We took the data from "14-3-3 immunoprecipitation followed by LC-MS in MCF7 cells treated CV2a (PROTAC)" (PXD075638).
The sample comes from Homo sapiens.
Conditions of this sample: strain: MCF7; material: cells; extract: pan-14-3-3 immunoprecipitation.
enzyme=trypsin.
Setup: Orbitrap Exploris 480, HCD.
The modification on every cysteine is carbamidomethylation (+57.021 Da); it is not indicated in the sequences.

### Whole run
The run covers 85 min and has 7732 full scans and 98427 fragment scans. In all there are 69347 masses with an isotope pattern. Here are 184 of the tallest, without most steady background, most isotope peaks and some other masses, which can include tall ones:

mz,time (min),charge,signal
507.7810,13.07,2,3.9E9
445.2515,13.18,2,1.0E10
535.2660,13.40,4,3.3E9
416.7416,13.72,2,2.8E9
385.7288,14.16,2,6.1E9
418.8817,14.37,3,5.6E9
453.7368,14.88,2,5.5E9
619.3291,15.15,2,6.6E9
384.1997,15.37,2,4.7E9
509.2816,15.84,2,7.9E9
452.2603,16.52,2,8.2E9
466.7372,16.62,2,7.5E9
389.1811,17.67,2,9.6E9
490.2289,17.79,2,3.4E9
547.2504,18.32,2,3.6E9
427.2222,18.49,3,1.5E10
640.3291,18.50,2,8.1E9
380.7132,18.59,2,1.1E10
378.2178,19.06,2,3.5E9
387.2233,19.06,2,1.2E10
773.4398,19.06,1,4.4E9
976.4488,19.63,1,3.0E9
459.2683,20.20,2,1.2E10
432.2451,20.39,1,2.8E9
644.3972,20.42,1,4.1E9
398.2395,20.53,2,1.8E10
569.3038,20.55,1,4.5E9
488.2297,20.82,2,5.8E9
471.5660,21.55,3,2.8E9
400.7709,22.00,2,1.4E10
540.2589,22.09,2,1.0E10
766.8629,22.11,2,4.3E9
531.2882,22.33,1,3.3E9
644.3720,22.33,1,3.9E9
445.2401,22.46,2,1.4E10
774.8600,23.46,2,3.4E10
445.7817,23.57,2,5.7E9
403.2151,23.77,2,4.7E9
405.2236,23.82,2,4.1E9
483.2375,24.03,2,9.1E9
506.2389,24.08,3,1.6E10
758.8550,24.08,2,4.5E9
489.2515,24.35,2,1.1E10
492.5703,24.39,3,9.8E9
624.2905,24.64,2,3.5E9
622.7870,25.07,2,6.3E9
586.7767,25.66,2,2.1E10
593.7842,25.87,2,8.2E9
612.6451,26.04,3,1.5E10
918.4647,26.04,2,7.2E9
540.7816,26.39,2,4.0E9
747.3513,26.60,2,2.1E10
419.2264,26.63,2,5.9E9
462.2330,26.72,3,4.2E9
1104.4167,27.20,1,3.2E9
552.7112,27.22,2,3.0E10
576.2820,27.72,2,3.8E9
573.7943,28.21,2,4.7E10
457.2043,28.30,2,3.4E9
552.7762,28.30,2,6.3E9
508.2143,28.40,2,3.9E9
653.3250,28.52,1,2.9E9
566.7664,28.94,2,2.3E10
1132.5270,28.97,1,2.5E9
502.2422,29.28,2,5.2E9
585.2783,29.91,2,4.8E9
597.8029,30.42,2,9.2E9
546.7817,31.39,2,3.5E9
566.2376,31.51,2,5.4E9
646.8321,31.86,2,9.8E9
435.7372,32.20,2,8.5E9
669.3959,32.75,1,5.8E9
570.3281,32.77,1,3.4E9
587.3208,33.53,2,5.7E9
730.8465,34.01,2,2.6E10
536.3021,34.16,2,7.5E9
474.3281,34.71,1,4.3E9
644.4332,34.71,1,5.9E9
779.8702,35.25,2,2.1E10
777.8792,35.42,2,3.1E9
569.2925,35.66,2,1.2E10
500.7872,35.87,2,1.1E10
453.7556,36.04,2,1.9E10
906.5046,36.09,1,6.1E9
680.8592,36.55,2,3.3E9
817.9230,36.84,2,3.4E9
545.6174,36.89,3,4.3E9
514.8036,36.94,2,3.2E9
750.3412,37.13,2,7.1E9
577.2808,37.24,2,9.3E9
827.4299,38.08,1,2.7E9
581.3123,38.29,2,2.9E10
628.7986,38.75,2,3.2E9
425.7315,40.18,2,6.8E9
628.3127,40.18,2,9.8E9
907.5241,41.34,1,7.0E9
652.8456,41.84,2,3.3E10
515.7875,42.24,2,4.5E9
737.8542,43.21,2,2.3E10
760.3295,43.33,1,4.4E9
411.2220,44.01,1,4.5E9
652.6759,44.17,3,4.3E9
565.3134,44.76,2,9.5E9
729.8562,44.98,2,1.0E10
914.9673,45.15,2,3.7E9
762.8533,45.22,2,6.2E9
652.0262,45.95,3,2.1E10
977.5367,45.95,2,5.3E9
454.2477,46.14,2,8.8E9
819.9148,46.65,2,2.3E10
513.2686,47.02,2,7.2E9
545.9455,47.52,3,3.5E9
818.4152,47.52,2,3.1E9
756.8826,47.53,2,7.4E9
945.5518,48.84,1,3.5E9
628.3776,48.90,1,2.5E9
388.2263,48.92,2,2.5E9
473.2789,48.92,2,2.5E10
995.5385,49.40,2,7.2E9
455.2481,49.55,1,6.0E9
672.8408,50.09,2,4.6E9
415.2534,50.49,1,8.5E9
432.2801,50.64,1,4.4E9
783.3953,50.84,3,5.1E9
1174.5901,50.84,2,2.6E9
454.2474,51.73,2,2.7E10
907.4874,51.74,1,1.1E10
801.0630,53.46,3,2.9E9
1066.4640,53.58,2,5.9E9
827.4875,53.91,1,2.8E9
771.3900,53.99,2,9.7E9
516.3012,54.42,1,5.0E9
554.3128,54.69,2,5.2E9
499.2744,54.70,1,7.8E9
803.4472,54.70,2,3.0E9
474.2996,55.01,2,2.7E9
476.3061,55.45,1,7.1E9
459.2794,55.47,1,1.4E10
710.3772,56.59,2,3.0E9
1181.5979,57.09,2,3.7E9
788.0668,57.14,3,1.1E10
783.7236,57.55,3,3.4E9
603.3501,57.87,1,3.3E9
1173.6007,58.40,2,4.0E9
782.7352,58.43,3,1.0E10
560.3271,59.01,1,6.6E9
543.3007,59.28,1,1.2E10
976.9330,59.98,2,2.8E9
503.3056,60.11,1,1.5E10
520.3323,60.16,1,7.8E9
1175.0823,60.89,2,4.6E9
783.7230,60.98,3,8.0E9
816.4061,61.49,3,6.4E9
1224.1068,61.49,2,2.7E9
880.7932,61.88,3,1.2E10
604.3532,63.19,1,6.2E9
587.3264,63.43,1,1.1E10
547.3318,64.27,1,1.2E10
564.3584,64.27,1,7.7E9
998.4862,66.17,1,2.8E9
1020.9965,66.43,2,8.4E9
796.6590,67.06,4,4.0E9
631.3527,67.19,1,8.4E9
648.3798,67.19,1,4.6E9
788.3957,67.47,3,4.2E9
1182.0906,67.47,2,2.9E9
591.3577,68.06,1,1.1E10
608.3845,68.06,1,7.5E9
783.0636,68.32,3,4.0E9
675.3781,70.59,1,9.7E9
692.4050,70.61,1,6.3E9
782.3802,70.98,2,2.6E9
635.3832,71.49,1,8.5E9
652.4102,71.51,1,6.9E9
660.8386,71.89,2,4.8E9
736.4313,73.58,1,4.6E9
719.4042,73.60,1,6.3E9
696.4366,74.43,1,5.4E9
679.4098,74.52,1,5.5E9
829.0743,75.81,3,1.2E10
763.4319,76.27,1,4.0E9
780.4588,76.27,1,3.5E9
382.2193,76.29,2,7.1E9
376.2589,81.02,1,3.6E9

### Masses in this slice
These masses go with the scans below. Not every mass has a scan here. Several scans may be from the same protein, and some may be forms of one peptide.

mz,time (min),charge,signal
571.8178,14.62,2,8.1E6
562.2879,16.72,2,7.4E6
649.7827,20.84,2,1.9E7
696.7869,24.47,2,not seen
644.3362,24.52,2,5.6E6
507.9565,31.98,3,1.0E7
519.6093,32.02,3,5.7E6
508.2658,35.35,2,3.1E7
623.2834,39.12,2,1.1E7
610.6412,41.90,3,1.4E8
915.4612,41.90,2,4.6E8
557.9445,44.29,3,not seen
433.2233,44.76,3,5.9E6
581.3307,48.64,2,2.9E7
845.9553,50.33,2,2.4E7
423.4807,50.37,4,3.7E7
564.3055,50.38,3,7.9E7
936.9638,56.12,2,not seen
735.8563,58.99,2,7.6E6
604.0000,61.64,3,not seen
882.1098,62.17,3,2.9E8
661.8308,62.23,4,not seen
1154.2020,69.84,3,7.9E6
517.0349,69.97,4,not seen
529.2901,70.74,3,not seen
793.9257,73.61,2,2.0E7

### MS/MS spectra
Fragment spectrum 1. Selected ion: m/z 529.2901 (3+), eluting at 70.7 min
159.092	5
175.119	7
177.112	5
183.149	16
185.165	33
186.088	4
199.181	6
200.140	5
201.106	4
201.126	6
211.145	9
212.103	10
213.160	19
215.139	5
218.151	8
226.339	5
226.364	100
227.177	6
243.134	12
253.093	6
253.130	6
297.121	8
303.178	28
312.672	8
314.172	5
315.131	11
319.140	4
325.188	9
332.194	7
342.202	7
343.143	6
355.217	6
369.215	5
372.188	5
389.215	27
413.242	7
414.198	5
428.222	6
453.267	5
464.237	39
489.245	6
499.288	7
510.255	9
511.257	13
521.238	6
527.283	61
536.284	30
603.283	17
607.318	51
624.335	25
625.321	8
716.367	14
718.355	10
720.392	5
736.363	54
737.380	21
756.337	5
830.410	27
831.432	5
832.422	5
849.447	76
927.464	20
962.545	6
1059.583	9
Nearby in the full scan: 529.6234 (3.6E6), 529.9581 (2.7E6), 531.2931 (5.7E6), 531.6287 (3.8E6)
Candidate: IVEANPLLEAFGNAK - firm, 99%
Source protein: Unconventional myosin-VI (MYO6, Q9UM54)
Matched peaks: 218.151 y2, 332.194 y3, 389.215 y4, 536.284 y5, 607.318 y6, 736.363 y7, 849.447 y8, 1059.583 y10, 213.160 b2, 342.202 b3, 413.242 b4, 527.283 b5, 624.335 b6, 200.140 y2-H2O, 201.126 y2-NH3, 372.188 y4-NH3, 718.355 y7-H2O, 831.432 y8-H2O, 832.422 y8-NH3, 510.255 b5-NH3, 720.392 b7-NH3, 185.165 a2, 499.288 a5, 183.149 internal PL-CO, 186.088 internal AN, 199.181 internal LL-CO, 211.145 internal PL, 212.103 internal NP, 215.139 internal LE-CO, 227.177 internal LL, 243.134 internal LE, 297.121 internal EAN-H2O, 314.172 internal LEA, 315.131 internal EAN, 319.140 internal FGN, 325.188 internal NPL, 414.198 internal VEAN

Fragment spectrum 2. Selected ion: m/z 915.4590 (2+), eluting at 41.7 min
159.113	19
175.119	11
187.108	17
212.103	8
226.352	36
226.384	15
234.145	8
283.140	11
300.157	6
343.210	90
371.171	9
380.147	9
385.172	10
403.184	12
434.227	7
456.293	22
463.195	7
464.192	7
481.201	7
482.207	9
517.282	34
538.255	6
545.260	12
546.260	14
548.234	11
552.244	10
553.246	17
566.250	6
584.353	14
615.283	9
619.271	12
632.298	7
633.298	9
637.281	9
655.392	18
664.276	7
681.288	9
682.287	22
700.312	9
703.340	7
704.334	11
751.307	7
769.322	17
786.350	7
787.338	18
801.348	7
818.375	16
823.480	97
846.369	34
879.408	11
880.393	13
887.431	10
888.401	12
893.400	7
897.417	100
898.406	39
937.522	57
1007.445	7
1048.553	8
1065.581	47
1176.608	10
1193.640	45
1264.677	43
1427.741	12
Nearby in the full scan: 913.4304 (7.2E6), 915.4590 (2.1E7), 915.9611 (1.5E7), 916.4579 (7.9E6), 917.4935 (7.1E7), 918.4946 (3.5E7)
Candidate: SVTDYAQQNPAAQIPAR - firm, 99%
Source protein: a variant or close relative of Unconventional myosin-VI (MYO6, Q9UM54)
Matched peaks: 175.119 y1, 343.210 y3, 456.293 y4, 584.353 y5, 655.392 y6, 823.480 y8, 937.522 y9, 1065.581 y10, 1193.640 y11, 1264.677 y12, 1427.741 y13, 187.108 b2, 403.184 b4, 566.250 b5, 637.281 b6, 893.400 b8, 1007.445 b9, 1048.553 y10-NH3, 1176.608 y11-NH3, 385.172 b4-H2O, 548.234 b5-H2O, 619.271 b6-H2O, 159.113 a2, 538.255 a5, 212.103 internal NP, 283.140 internal NPA, 371.171 internal QQN, 380.147 internal TDY

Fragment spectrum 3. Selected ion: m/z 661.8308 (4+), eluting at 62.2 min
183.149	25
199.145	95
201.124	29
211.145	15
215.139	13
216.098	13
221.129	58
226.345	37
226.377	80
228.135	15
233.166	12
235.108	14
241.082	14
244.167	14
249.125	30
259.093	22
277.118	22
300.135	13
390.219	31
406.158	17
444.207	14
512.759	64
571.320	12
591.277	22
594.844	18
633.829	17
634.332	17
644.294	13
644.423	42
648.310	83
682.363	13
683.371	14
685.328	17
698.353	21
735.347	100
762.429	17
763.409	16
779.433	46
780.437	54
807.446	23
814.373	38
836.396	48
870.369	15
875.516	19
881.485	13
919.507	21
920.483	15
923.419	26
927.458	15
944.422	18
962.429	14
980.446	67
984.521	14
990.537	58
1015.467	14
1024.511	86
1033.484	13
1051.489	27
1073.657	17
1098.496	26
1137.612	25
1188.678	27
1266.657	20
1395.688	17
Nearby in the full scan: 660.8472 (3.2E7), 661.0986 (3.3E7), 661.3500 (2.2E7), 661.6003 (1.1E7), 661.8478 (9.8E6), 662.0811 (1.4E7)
Candidate: VVAGVLHLGNIDFEEAGSTSGGCNLK - good, 90%
Source protein: Unconventional myosin-VI (MYO6, Q9UM54)
Matched peaks: 648.310 y6, 735.347 y7, 836.396 y8, 923.419 y9, 980.446 y10, 1051.489 y11, 199.145 b2, 1073.657 b11, 1188.678 b12, 594.844 b12(2+), 962.429 y10-H2O, 1033.484 y11-H2O, 216.098 internal AGS, 228.135 internal VAG

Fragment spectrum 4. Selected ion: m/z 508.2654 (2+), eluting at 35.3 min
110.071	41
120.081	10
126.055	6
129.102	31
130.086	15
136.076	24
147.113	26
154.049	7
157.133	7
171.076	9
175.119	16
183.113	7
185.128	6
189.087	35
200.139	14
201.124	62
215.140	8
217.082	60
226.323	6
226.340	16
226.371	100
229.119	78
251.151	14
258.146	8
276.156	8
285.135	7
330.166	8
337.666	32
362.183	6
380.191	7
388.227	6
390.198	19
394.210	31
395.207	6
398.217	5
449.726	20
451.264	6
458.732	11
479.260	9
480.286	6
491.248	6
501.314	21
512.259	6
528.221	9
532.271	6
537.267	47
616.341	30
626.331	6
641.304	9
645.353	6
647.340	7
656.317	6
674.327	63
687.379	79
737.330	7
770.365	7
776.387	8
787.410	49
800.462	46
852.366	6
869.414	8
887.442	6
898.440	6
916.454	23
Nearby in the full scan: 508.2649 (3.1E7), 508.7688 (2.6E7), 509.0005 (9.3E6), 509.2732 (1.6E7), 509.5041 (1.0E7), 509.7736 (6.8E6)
Candidate: VEIHFNEK - firm, 99%
Source protein: Unconventional myosin-VI (MYO6, Q9UM54)
Matched peaks: 147.113 y1, 276.156 y2, 390.198 y3, 537.267 y4, 674.327 y5, 337.666 y5(2+), 787.410 y6, 394.210 y6(2+), 916.454 y7, 458.732 y7(2+), 229.119 b2, 479.260 b4, 626.331 b5, 869.414 b7, 129.102 y1-H2O, 130.086 y1-NH3, 258.146 y2-H2O, 656.317 y5-H2O, 898.440 y7-H2O, 449.726 y7-H2O(2+), 201.124 a2, 451.264 a4, 251.151 internal IH, 285.135 internal HF, 362.183 internal EIH-H2O, 380.191 internal EIH, 398.217 internal IHF, 512.259 internal IHFN, 528.221 internal HFNE, 110.071 imm H, 120.081 imm F

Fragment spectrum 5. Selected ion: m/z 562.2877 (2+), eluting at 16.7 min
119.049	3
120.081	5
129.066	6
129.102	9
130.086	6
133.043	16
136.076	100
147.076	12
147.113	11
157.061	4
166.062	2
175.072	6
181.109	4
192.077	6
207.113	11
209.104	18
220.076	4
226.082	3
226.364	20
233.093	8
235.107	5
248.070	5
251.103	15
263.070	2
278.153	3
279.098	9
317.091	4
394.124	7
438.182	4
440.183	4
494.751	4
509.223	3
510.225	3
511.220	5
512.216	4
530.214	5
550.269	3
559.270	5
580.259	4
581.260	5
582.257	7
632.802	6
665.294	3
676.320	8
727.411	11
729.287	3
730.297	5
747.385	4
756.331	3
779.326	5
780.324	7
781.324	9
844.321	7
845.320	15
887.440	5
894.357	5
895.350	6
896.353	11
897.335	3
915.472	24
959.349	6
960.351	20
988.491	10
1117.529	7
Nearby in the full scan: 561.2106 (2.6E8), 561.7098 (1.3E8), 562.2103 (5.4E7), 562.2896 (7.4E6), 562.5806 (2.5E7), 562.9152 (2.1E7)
Candidate: AHPAPSMGSLR - tentative, 60%
Source protein: Signal-induced proliferation-associated 1-like protein 2 (SIPA1L2, Q9P2F8), if the peptide is right
Matched peaks: 747.385 y7, 915.472 y9, 209.104 b2, 181.109 a2
Another precursor seems to contribute: YDDM[Oxidation]AACMK [z=2] - 147.113 y1, 278.153 y2, 279.098 b2, 394.124 b3, 438.182 y3, 509.223 y4, 580.259 y5

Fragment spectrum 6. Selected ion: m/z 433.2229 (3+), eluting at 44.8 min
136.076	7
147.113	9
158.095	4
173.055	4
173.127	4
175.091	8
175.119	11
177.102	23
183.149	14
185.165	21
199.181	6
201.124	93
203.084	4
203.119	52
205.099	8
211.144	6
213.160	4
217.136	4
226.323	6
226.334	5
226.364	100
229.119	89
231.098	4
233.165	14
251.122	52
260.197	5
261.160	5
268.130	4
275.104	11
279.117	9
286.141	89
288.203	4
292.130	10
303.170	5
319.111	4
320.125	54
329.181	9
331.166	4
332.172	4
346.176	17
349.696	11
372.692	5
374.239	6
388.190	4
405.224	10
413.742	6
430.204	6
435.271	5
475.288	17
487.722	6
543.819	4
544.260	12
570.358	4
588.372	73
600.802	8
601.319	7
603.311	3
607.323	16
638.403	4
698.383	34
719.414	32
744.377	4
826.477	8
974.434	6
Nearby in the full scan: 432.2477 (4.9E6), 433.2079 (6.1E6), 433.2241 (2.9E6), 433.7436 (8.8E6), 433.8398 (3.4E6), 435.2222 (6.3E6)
Candidate: PLLDDHGDFIR - good, 90%
Source protein: Unconventional myosin-VI (MYO6, Q9UM54)
Matched peaks: 175.119 y1, 288.203 y2, 435.271 y3, 607.323 y5, 744.377 y6, 372.692 y6(2+), 430.204 y7(2+), 974.434 y8, 487.722 y8(2+), 544.260 y9(2+), 600.802 y10(2+), 211.144 b2, 346.176 b6(2+), 158.095 y1-NH3, 183.149 a2

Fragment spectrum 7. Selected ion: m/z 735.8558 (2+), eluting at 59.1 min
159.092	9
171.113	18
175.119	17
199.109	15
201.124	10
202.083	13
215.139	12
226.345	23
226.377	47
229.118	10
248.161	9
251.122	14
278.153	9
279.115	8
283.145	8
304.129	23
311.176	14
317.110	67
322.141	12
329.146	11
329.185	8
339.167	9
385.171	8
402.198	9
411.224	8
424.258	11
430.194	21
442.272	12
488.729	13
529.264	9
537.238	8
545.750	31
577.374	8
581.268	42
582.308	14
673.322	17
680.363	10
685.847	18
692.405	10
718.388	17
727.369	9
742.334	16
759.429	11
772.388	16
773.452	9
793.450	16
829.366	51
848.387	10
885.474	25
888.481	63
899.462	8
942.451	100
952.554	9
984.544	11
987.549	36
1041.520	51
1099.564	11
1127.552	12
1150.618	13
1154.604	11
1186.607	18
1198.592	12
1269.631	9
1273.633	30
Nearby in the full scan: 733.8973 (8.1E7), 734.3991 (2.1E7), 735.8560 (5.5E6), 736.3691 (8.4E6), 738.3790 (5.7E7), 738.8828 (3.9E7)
Candidate: SNDLVLSCPYFR - firm, 99%
Source protein: Signal-induced proliferation-associated 1-like protein 2 (SIPA1L2, Q9P2F8)
Matched peaks: 175.119 y1, 582.308 y4, 742.334 y5, 829.366 y6, 942.451 y7, 1041.520 y8, 1154.604 y9, 1269.631 y10, 202.083 b2, 317.110 b3, 430.194 b4, 529.264 b5, 402.198 a4
Another precursor seems to contribute: TPSSDVLVFDYTK [z=2] - 199.109 b2, 248.161 y2, 411.224 y3, 673.322 y5, 772.388 y6, 885.474 y7, 984.544 y8, 1099.564 y9, 1186.607 y10, 1273.633 y11

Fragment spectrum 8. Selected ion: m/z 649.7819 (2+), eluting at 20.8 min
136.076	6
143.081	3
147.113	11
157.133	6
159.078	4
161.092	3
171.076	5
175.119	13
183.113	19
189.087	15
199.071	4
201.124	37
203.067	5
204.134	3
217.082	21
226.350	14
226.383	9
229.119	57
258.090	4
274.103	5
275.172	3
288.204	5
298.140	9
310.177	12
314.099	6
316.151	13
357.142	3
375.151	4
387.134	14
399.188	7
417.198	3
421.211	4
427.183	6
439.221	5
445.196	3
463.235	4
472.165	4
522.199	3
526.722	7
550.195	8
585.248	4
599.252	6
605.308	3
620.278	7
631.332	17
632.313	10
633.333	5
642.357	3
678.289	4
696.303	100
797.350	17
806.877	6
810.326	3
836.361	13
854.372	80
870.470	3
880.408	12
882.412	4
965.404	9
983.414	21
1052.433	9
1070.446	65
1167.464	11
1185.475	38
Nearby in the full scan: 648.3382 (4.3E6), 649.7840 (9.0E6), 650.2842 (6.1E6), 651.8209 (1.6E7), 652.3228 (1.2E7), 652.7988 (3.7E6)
Candidate: LDSEGTPCEYK - firm, 99%
Source protein: Signal-induced proliferation-associated 1-like protein 2 (SIPA1L2, Q9P2F8)
Matched peaks: 147.113 y1, 310.177 y2, 439.221 y3, 599.252 y4, 696.303 y5, 797.350 y6, 854.372 y7, 983.414 y8, 1070.446 y9, 1185.475 y10, 229.119 b2, 316.151 b3, 445.196 b4, 421.211 y3-H2O, 678.289 y5-H2O, 836.361 y7-H2O, 965.404 y8-H2O, 1052.433 y9-H2O, 526.722 y9-H2O(2+), 1167.464 y10-H2O, 298.140 b3-H2O, 427.183 b4-H2O, 585.248 b6-H2O, 201.124 a2, 417.198 a4, 159.078 internal GT, 189.087 internal SE-CO, 199.071 internal SE-H2O, 203.067 internal DS, 217.082 internal SE, 258.090 internal PC, 274.103 internal SEG, 375.151 internal SEGT, 387.134 internal PCE, 550.195 internal PCEY, 136.076 imm Y

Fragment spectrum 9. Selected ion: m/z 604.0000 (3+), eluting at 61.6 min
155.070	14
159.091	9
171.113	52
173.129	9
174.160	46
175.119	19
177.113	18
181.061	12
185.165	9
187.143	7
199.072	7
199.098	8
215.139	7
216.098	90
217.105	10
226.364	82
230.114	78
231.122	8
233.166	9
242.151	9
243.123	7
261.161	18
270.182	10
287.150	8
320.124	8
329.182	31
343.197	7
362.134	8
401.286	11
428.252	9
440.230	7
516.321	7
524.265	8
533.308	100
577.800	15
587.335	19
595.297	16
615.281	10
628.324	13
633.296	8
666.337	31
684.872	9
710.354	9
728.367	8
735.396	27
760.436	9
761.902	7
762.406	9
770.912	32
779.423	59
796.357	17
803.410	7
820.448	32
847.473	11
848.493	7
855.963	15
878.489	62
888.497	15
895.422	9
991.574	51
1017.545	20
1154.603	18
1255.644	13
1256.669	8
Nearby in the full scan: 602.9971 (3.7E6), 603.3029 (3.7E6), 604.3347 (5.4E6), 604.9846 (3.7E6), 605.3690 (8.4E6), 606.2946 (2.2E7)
Candidate: VAVATLTHEQMIDLLR - firm, 99%
Source protein: Signal-induced proliferation-associated 1-like protein 2 (SIPA1L2, Q9P2F8)
Matched peaks: 175.119 y1, 401.286 y3, 516.321 y4, 760.436 y6, 888.497 y7, 1017.545 y8, 1154.603 y9, 577.800 y9(2+), 1255.644 y10, 628.324 y10(2+), 684.872 y11(2+), 735.396 y12(2+), 770.912 y13(2+), 820.448 y14(2+), 855.963 y15(2+), 171.113 b2, 270.182 b3, 761.902 b14(2+), 762.406 y13-NH3(2+), 242.151 internal AVA, 343.197 internal AVAT
Another precursor seems to contribute: SQIVIAAWYR [z=2] - 216.098 b2, 329.182 b3, 428.252 b4, 524.265 y3, 595.297 y4, 666.337 y5, 779.423 y6, 878.489 y7, 991.574 y8

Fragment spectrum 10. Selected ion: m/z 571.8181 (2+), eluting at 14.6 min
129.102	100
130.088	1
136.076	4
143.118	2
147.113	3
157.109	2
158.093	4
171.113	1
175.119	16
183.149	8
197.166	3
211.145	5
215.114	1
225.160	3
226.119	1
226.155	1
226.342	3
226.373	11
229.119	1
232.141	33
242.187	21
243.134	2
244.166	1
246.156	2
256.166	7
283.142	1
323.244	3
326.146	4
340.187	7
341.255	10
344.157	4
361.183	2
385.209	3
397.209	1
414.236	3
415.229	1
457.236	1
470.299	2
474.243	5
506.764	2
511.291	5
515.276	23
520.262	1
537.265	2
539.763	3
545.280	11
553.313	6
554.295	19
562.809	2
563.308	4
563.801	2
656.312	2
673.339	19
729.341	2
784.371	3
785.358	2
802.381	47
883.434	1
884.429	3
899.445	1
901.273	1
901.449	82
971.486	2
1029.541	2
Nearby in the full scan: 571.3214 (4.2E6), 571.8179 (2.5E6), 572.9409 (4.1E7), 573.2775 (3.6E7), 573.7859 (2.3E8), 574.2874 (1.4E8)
Candidate: LKVEQANNAR - firm, 99%
Source protein: Unconventional myosin-VI (MYO6, Q9UM54)
Matched peaks: 175.119 y1, 246.156 y2, 474.243 y4, 545.280 y5, 673.339 y6, 802.381 y7, 901.449 y8, 1029.541 y9, 515.276 y9(2+), 242.187 b2, 341.255 b3, 470.299 b4, 157.109 y1-H2O, 158.093 y1-NH3, 656.312 y6-NH3, 784.371 y7-H2O, 785.358 y7-NH3, 883.434 y8-H2O, 884.429 y8-NH3, 506.764 y9-NH3(2+), 225.160 b2-NH3, 323.244 b3-H2O, 562.809 prec-H2O(2+), 563.308 prec-NH3(2+), 229.119 internal VE

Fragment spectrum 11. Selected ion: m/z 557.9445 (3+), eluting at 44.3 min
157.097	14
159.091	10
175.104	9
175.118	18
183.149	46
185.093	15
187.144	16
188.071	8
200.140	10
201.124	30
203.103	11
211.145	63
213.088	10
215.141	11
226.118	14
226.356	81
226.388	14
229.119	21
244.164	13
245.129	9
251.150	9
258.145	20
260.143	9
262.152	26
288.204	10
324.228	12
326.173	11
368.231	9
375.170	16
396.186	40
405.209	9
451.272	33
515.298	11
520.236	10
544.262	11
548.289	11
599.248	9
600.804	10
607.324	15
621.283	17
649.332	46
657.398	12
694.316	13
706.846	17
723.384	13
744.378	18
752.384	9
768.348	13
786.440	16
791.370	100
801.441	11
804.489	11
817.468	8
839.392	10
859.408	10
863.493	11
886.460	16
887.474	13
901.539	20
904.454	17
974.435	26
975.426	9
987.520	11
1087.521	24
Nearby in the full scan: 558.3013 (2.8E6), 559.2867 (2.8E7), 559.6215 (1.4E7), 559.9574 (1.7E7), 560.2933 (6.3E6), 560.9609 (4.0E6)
Against scan 6, this peptide measures about 374.16 Da heavier. Recurring here: that scan's y1, y2, y5, y6, y8, y9(2+) and y10(2+).
Candidate: MKDPLLDDHGDFIR - firm, 99%
Source protein: Unconventional myosin-VI (MYO6, Q9UM54)
Matched peaks: 175.118 y1, 288.204 y2, 607.324 y5, 744.378 y6, 859.408 y7, 974.435 y8, 1087.521 y9, 544.262 y9(2+), 600.804 y10(2+), 649.332 y11(2+), 706.846 y12(2+), 260.143 b2, 375.170 b3

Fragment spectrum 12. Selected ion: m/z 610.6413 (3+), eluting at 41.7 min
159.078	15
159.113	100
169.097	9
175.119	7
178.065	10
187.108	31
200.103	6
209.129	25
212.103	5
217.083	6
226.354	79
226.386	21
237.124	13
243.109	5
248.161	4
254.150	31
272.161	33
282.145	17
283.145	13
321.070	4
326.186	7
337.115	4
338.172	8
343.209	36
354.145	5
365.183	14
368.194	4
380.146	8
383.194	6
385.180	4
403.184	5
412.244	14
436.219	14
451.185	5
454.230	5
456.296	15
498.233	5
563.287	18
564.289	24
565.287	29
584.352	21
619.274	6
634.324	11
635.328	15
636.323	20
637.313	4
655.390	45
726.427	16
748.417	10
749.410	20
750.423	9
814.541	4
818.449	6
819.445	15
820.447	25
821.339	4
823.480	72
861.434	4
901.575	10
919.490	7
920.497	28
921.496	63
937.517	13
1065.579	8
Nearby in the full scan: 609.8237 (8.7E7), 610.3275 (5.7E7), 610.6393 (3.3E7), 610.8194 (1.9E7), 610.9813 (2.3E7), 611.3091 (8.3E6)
The same neutral mass as scan 2, in a different charge state and at about the same time. Recurring here: scan 2's y1, y3, y4, y5, y6, y8, y9 and y10.
Candidate: SVTDYAQQNPAAQIPAR - firm, 99%
Source protein: a variant or close relative of Unconventional myosin-VI (MYO6, Q9UM54)
Matched peaks: 175.119 y1, 343.209 y3, 456.296 y4, 584.352 y5, 655.390 y6, 726.427 y7, 823.480 y8, 412.244 y8(2+), 937.517 y9, 1065.579 y10, 187.108 b2, 403.184 b4, 326.186 y3-NH3, 920.497 y9-NH3, 169.097 b2-H2O, 619.274 b6-H2O, 159.113 a2, 368.194 internal PAAQ, 380.146 internal TDY, 451.185 internal TDYA

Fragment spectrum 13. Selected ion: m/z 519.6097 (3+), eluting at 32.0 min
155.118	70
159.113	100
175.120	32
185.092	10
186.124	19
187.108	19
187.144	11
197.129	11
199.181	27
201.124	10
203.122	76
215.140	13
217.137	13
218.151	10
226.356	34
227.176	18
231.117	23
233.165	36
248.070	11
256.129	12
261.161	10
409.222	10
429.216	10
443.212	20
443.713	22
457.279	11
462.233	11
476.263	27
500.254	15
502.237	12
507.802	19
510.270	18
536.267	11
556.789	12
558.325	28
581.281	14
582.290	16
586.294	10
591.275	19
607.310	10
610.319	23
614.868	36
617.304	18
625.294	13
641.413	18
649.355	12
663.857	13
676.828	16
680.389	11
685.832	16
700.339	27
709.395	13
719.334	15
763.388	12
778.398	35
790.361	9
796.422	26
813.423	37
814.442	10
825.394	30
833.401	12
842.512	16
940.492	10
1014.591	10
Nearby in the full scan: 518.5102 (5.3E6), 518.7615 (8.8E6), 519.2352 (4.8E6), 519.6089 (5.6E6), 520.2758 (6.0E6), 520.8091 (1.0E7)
Candidate: VMLTTAGGTKGT[Phospho]VIK - tentative, 50%; else VMLTTAGGT[Phospho]KGTVIK - speculative, 35%
Localization is not certain.
Source protein: Unconventional myosin-VI (MYO6, Q9UM54)
Matched peaks (first sequence): 940.492 y9, 556.789 y11(2+), 607.310 y12(2+), 663.857 y13(2+), 231.117 b2, 842.512 y9-H3PO4, 462.233 y9-NH3(2+), 457.279 y10-H3PO4(2+), 1014.591 y11-H3PO4, 507.802 y11-H3PO4(2+), 558.325 y12-H3PO4(2+), 614.868 y13-H3PO4(2+), 680.389 y14-H3PO4(2+), 591.275 b12-NH3(2+), 203.122 a2

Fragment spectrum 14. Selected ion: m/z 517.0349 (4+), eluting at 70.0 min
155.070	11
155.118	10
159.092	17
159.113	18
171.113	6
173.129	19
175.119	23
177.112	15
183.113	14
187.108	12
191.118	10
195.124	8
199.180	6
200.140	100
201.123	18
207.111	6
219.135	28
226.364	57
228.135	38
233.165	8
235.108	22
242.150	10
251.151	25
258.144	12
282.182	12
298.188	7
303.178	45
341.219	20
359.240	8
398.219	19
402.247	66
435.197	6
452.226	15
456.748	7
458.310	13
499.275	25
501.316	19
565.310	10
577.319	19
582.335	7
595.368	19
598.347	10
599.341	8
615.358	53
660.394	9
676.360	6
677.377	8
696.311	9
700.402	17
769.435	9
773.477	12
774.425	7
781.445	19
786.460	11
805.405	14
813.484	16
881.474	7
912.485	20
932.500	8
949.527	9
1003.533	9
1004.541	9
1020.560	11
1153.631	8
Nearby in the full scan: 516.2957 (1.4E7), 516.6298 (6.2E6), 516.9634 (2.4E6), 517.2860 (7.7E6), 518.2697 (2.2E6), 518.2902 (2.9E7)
Candidate: KDAHLFSIGAIMWHVIAR - firm, 99%
Source protein: Signal-induced proliferation-associated 1-like protein 2 (SIPA1L2, Q9P2F8)
Matched peaks: 175.119 y1, 359.240 y3, 458.310 y4, 595.368 y5, 298.188 y5(2+), 781.445 y6, 677.377 y12(2+), 452.226 b4, 565.310 b5, 912.485 b8, 456.748 b8(2+), 1153.631 b11, 577.319 b11(2+), 435.197 b4-NH3, 159.092 imm W

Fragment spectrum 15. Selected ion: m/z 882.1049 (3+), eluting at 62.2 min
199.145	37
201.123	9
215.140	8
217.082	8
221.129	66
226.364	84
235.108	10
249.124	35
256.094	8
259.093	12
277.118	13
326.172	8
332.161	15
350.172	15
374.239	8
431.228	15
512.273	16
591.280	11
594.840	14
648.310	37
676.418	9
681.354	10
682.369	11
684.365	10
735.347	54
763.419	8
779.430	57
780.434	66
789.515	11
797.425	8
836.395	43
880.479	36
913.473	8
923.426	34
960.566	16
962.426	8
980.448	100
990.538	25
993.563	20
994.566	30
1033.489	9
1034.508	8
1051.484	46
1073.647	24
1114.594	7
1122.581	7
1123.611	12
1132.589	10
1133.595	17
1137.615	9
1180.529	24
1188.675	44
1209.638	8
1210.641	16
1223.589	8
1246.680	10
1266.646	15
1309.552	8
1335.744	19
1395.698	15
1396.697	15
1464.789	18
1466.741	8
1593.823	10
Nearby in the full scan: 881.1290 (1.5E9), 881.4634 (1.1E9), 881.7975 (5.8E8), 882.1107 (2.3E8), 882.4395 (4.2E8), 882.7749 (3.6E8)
The same neutral mass as scan 3, in a different charge state and at about the same time. Shared peaks include that scan's b12, b12(2+), y6, y7, y8, y9, y10 and y11.
Candidate: VVAGVLHLGNIDFEEAGSTSGGCNLK - firm, 99%
Source protein: Unconventional myosin-VI (MYO6, Q9UM54)
Matched peaks: 374.239 y3, 648.310 y6, 735.347 y7, 836.395 y8, 923.426 y9, 980.448 y10, 1051.484 y11, 1180.529 y12, 1223.589 y24(2+), 199.145 b2, 676.418 b7, 960.566 b10, 1073.647 b11, 1188.675 b12, 594.840 b12(2+), 1335.744 b13, 1464.789 b14, 1593.823 b15, 797.425 b15(2+), 259.093 internal EE, 277.118 internal FE
Another precursor seems to contribute: TFTVTEKPEVIDASELTPAVTTYK [z=3] - 249.124 b2, 350.172 b3, 512.273 y4, 779.430 y7, 880.479 y8, 993.563 y9, 1132.589 b10, 1209.638 y11, 1395.698 y13

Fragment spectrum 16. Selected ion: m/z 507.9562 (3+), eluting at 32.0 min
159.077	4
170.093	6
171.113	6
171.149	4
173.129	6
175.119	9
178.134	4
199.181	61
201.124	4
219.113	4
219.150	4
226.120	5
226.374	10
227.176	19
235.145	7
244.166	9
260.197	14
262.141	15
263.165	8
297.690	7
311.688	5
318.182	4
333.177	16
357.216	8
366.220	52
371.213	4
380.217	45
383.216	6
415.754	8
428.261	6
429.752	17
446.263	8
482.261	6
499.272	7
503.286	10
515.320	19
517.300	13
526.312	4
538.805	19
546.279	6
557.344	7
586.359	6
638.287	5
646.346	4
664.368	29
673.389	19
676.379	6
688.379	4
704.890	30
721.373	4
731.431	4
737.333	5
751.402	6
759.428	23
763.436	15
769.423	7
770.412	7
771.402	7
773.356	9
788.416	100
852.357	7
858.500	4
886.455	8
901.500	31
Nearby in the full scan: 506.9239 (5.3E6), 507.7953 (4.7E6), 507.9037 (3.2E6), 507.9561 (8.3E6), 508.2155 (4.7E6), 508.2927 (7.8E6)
Candidate: LGTRPPHVFAIADK - firm, 99%
Source protein: Unconventional myosin-VI (MYO6, Q9UM54)
Matched peaks: 262.141 y2, 333.177 y3, 446.263 y4, 517.300 y5, 664.368 y6, 763.436 y7, 676.379 y12(2+), 704.890 y13(2+), 171.113 b2, 428.261 b4, 311.688 b6(2+), 759.428 b7, 380.217 b7(2+), 858.500 b8, 429.752 b8(2+), 503.286 b9(2+), 538.805 b10(2+), 688.379 b13(2+), 371.213 b7-H2O(2+), 244.166 a3, 731.431 a7, 318.182 internal VFA

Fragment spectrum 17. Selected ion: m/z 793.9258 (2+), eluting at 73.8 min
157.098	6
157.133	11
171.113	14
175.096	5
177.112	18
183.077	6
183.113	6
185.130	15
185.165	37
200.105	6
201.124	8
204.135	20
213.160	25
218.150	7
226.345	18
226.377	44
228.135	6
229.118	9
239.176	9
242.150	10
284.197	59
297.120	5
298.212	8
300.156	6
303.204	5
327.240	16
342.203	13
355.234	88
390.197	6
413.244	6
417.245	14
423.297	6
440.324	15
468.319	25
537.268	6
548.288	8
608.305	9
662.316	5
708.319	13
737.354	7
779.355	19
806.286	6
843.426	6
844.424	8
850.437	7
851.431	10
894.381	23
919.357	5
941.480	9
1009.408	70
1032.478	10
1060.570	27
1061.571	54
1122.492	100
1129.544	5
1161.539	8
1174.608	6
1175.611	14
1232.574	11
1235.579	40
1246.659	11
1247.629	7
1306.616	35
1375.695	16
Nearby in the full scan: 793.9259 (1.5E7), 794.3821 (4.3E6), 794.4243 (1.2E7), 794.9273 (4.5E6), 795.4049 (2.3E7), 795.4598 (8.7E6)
Relative to scan 1, this peptide measures about 0.99 Da heavier. Shared peaks include scan 1's b2, b3, b4 and y2. Shifted by that mass: that scan's y4 to 390.197, y5 to 537.268, y6 to 608.305, y7 to 737.354, y8 to 850.437.
Candidate: IVEANPLLEAFGN[Deamidated]AK - good, 85%
Source protein: Unconventional myosin-VI (MYO6, Q9UM54)
Matched peaks: 218.150 y2, 390.197 y4, 537.268 y5, 608.305 y6, 737.354 y7, 850.437 y8, 1060.570 y10, 1174.608 y11, 213.160 b2, 342.203 b3, 413.244 b4, 201.124 y2-NH3, 185.165 a2

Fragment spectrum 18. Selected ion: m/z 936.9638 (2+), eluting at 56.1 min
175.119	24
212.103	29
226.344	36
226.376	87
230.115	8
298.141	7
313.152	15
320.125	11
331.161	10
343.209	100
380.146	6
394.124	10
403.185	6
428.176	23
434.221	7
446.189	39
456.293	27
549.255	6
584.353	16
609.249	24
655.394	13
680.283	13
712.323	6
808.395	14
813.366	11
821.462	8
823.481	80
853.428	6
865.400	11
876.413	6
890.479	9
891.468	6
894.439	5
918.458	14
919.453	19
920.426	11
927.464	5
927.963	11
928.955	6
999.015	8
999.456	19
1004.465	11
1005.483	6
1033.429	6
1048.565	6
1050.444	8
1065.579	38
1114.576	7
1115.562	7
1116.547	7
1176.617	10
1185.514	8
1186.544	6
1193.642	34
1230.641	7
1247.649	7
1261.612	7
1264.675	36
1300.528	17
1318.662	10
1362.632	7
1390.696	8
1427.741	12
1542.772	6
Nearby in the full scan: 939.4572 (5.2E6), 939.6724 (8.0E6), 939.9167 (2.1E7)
Compared with scan 2, this peptide measures about 43.01 Da heavier. Recurring here: scan 2's y4, y5, y6, y8, y10, y11, y12 and y13. Moved by the same mass: scan 2's b2 to 230.115, b4 to 446.189, b5 to 609.249, b6 to 680.283, b9 to 1050.444.
Candidate: [Carbamyl]-SVTDYAQQNPAAQIPAR - good, 85%
Source protein: a variant or close relative of Unconventional myosin-VI (MYO6, Q9UM54)
Matched peaks: 175.119 y1, 343.209 y3, 456.293 y4, 584.353 y5, 655.394 y6, 823.481 y8, 1065.579 y10, 1193.642 y11, 1264.675 y12, 1427.741 y13, 1542.772 y14, 230.115 b2, 331.161 b3, 446.189 b4, 609.249 b5, 680.283 b6, 1050.444 b9, 1048.565 y10-NH3, 1176.617 y11-NH3, 1247.649 y12-NH3, 212.103 b2-H2O, 313.152 b3-H2O, 428.176 b4-H2O, 1033.429 b9-NH3, 927.963 prec-H2O(2+), 380.146 internal TDY

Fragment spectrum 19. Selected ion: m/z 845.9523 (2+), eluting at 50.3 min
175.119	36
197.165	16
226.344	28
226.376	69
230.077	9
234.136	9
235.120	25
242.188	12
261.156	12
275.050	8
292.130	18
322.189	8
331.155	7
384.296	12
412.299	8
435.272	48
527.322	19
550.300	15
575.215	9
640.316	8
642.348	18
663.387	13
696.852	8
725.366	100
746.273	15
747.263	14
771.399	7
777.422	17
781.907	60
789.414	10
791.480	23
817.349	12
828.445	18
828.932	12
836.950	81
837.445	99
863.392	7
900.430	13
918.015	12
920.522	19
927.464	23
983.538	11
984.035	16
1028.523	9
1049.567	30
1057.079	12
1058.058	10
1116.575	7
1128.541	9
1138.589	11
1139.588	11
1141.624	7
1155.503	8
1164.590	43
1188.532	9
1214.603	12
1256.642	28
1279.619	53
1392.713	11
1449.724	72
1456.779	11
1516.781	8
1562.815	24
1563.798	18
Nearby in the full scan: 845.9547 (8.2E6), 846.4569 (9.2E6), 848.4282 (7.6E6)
Candidate: KIGLDDEEKLDLFR - firm, 99%
Source protein: Unconventional myosin-VI (MYO6, Q9UM54)
Matched peaks: 175.119 y1, 322.189 y2, 435.272 y3, 550.300 y4, 663.387 y5, 791.480 y6, 920.522 y7, 1049.567 y8, 1164.590 y9, 1279.619 y10, 640.316 y10(2+), 1392.713 y11, 696.852 y11(2+), 1449.724 y12, 725.366 y12(2+), 1562.815 y13, 781.907 y13(2+), 242.188 b2, 412.299 b4, 527.322 b5, 642.348 b6, 771.399 b7, 900.430 b8, 1028.523 b9, 1141.624 b10, 1256.642 b11, 1516.781 b13, 384.296 a4, 836.950 prec-H2O(2+), 837.445 prec-NH3(2+)

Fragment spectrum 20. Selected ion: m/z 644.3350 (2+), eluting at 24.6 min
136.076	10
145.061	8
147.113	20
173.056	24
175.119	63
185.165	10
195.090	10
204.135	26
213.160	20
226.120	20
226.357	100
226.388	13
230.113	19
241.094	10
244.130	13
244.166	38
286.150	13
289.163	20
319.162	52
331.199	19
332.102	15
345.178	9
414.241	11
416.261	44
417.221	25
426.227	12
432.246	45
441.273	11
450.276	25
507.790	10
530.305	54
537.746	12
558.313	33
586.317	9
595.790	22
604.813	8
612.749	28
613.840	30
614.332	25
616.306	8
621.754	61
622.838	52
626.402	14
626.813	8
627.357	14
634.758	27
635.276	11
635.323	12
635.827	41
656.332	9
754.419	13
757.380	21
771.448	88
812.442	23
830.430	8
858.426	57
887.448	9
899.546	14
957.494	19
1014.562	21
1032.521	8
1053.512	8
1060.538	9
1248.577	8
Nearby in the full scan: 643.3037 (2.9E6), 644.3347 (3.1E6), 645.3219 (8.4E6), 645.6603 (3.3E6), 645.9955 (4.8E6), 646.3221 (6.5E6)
Candidate: [Carbamyl]-ETDKQILQNR - good, 85%
Source protein: Unconventional myosin-VI (MYO6, Q9UM54)
Matched peaks: 175.119 y1, 289.163 y2, 417.221 y3, 530.305 y4, 771.448 y6, 899.546 y7, 450.276 y7(2+), 1014.562 y8, 507.790 y8(2+), 558.313 y9(2+), 173.056 b1, 754.419 y6-NH3, 145.061 a1, 635.827 prec-NH3(2+), 345.178 internal TDK

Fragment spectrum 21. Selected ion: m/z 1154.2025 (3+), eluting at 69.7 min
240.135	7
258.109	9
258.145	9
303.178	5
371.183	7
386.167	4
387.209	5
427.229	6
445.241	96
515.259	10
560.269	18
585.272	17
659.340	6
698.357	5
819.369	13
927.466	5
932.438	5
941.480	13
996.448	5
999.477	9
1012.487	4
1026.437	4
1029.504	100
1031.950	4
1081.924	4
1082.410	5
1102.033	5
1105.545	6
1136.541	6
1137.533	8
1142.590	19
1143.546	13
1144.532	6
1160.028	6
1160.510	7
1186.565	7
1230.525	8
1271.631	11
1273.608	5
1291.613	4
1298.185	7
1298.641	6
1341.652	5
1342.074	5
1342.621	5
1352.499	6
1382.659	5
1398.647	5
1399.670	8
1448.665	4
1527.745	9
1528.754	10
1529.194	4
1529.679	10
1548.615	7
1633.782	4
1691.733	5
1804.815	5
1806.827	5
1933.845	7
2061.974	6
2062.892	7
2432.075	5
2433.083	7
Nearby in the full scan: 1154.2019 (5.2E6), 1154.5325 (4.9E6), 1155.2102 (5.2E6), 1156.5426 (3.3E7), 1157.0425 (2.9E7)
Candidate: VASFCTLTDMQHGQDLEGAQELPLCVDPGSGK - good, 90%
Source protein: Signal-induced proliferation-associated 1-like protein 2 (SIPA1L2, Q9P2F8)
Matched peaks: 445.241 y5, 560.269 y6, 659.340 y7, 819.369 y8, 932.438 y9, 1029.504 y10, 515.259 y10(2+), 1142.590 y11, 1271.631 y12, 1399.670 y13, 1527.745 y15, 1448.665 y27(2+), 258.145 b3, 1691.733 b15, 1804.815 b16, 1933.845 b17, 2432.075 b22, 427.229 y5-H2O, 1012.487 y10-NH3, 1382.659 y13-NH3, 240.135 b3-H2O, 387.209 b4-H2O, 258.109 internal QE, 386.167 internal EGAQ, 585.272 internal PLCVD, 1528.754 y15 M+1, 2433.083 b22 M+1

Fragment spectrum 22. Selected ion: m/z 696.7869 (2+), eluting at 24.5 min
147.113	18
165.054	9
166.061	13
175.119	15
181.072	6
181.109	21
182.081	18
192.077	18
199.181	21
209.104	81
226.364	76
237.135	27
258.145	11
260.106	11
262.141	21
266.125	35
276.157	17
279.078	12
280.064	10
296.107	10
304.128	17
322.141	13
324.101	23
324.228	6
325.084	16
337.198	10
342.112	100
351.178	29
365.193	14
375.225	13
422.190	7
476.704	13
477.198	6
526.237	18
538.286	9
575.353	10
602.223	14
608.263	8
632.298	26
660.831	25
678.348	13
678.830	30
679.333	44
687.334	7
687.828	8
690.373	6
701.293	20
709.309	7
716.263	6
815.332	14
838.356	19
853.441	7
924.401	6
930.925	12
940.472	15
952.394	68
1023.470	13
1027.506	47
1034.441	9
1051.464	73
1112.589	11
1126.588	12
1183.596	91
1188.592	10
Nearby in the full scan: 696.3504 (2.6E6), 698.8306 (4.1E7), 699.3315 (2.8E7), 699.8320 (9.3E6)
Candidate: VHNPCTENVCY - firm, 99%
Source protein: Signal-induced proliferation-associated 1-like protein 2 (SIPA1L2, Q9P2F8)
Matched peaks: 182.081 y1, 342.112 y2, 237.135 b2, 351.178 b3, 608.263 b5, 709.309 b6, 838.356 b7, 952.394 b8, 476.704 b8(2+), 1051.464 b9, 526.237 b9(2+), 324.101 y2-H2O, 1034.441 b9-NH3, 924.401 a8, 1023.470 a9, 602.223 internal PCTEN, 701.293 internal PCTENV

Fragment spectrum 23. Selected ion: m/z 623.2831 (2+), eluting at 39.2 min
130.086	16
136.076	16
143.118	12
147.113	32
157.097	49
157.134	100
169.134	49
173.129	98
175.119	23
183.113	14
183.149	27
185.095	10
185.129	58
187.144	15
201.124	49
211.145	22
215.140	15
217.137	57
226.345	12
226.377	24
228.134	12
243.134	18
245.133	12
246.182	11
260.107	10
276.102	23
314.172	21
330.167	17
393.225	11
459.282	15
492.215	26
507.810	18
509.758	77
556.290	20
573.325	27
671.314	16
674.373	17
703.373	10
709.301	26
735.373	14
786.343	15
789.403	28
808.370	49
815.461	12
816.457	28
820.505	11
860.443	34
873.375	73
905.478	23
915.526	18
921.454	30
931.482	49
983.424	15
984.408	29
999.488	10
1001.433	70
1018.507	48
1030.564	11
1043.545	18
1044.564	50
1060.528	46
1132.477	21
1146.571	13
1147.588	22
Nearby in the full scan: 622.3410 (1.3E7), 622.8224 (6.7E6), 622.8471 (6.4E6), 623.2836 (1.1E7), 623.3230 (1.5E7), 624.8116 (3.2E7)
Candidate: IMQSDDYFAR - firm, 99%
Source protein: Signal-induced proliferation-associated 1-like protein 2 (SIPA1L2, Q9P2F8)
Matched peaks: 175.119 y1, 393.225 y3, 556.290 y4, 671.314 y5, 786.343 y6, 873.375 y7, 1001.433 y8, 1132.477 y9, 245.133 b2, 983.424 y8-H2O, 984.408 y8-NH3, 492.215 y8-H2O(2+), 217.137 a2, 136.076 imm Y
Another precursor seems to contribute: VGAPLVCCEIK [z=2] - 147.113 y1, 157.097 b2, 228.134 b3, 709.301 y5, 808.370 y6, 921.454 y7, 1018.507 y8, 1146.571 y10

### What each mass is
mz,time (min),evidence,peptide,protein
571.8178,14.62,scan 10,LKVEQANNAR,MYO6
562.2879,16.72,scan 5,AHPAPSMGSLR (uncertain),"SIPA1L2, if the peptide is right"
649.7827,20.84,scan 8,LDSEGTPCEYK,SIPA1L2
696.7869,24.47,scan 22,VHNPCTENVCY,SIPA1L2
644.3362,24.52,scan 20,[Carbamyl]-ETDKQILQNR,MYO6
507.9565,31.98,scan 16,LGTRPPHVFAIADK,MYO6
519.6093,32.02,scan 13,VMLTTAGGTKGT[Phospho]VIK (site uncertain),MYO6
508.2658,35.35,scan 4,VEIHFNEK,MYO6
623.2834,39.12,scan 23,IMQSDDYFAR,SIPA1L2
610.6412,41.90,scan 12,SVTDYAQQNPAAQIPAR,a variant or close relative of MYO6
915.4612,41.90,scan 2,SVTDYAQQNPAAQIPAR,a variant or close relative of MYO6
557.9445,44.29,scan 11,MKDPLLDDHGDFIR,MYO6
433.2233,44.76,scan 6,PLLDDHGDFIR,MYO6
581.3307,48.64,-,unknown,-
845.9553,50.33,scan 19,KIGLDDEEKLDLFR,MYO6
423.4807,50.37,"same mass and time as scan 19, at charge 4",KIGLDDEEKLDLFR,MYO6
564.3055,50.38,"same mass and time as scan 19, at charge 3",KIGLDDEEKLDLFR,MYO6
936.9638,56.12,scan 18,[Carbamyl]-SVTDYAQQNPAAQIPAR,a variant or close relative of MYO6
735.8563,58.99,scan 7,SNDLVLSCPYFR,SIPA1L2
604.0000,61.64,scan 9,VAVATLTHEQMIDLLR,SIPA1L2
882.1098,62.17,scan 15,VVAGVLHLGNIDFEEAGSTSGGCNLK,MYO6
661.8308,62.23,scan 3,VVAGVLHLGNIDFEEAGSTSGGCNLK,MYO6
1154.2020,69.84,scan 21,VASFCTLTDMQHGQDLEGAQELPLCVDPGSGK,SIPA1L2
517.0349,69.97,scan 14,KDAHLFSIGAIMWHVIAR,SIPA1L2
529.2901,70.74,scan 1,IVEANPLLEAFGNAK,MYO6
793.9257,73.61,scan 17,IVEANPLLEAFGN[Deamidated]AK,MYO6

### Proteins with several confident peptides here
- Scans 1, 2, 3, 4, 6, 10, 11, 12, 13, 15, 16, 17, 18, 19 and 20: 11 peptides of Unconventional myosin-VI (MYO6, Q9UM54) or of its close relatives.
- Scans 7, 8, 9, 14, 21, 22 and 23: 7 peptides of Signal-induced proliferation-associated 1-like protein 2 (SIPA1L2, Q9P2F8). These scans cover residues 27-36, 402-413, 737-747, 845-862, 997-1012, 1047-1057 and 1609-1640 of its 1722 residues. Scan 5 may belong here too.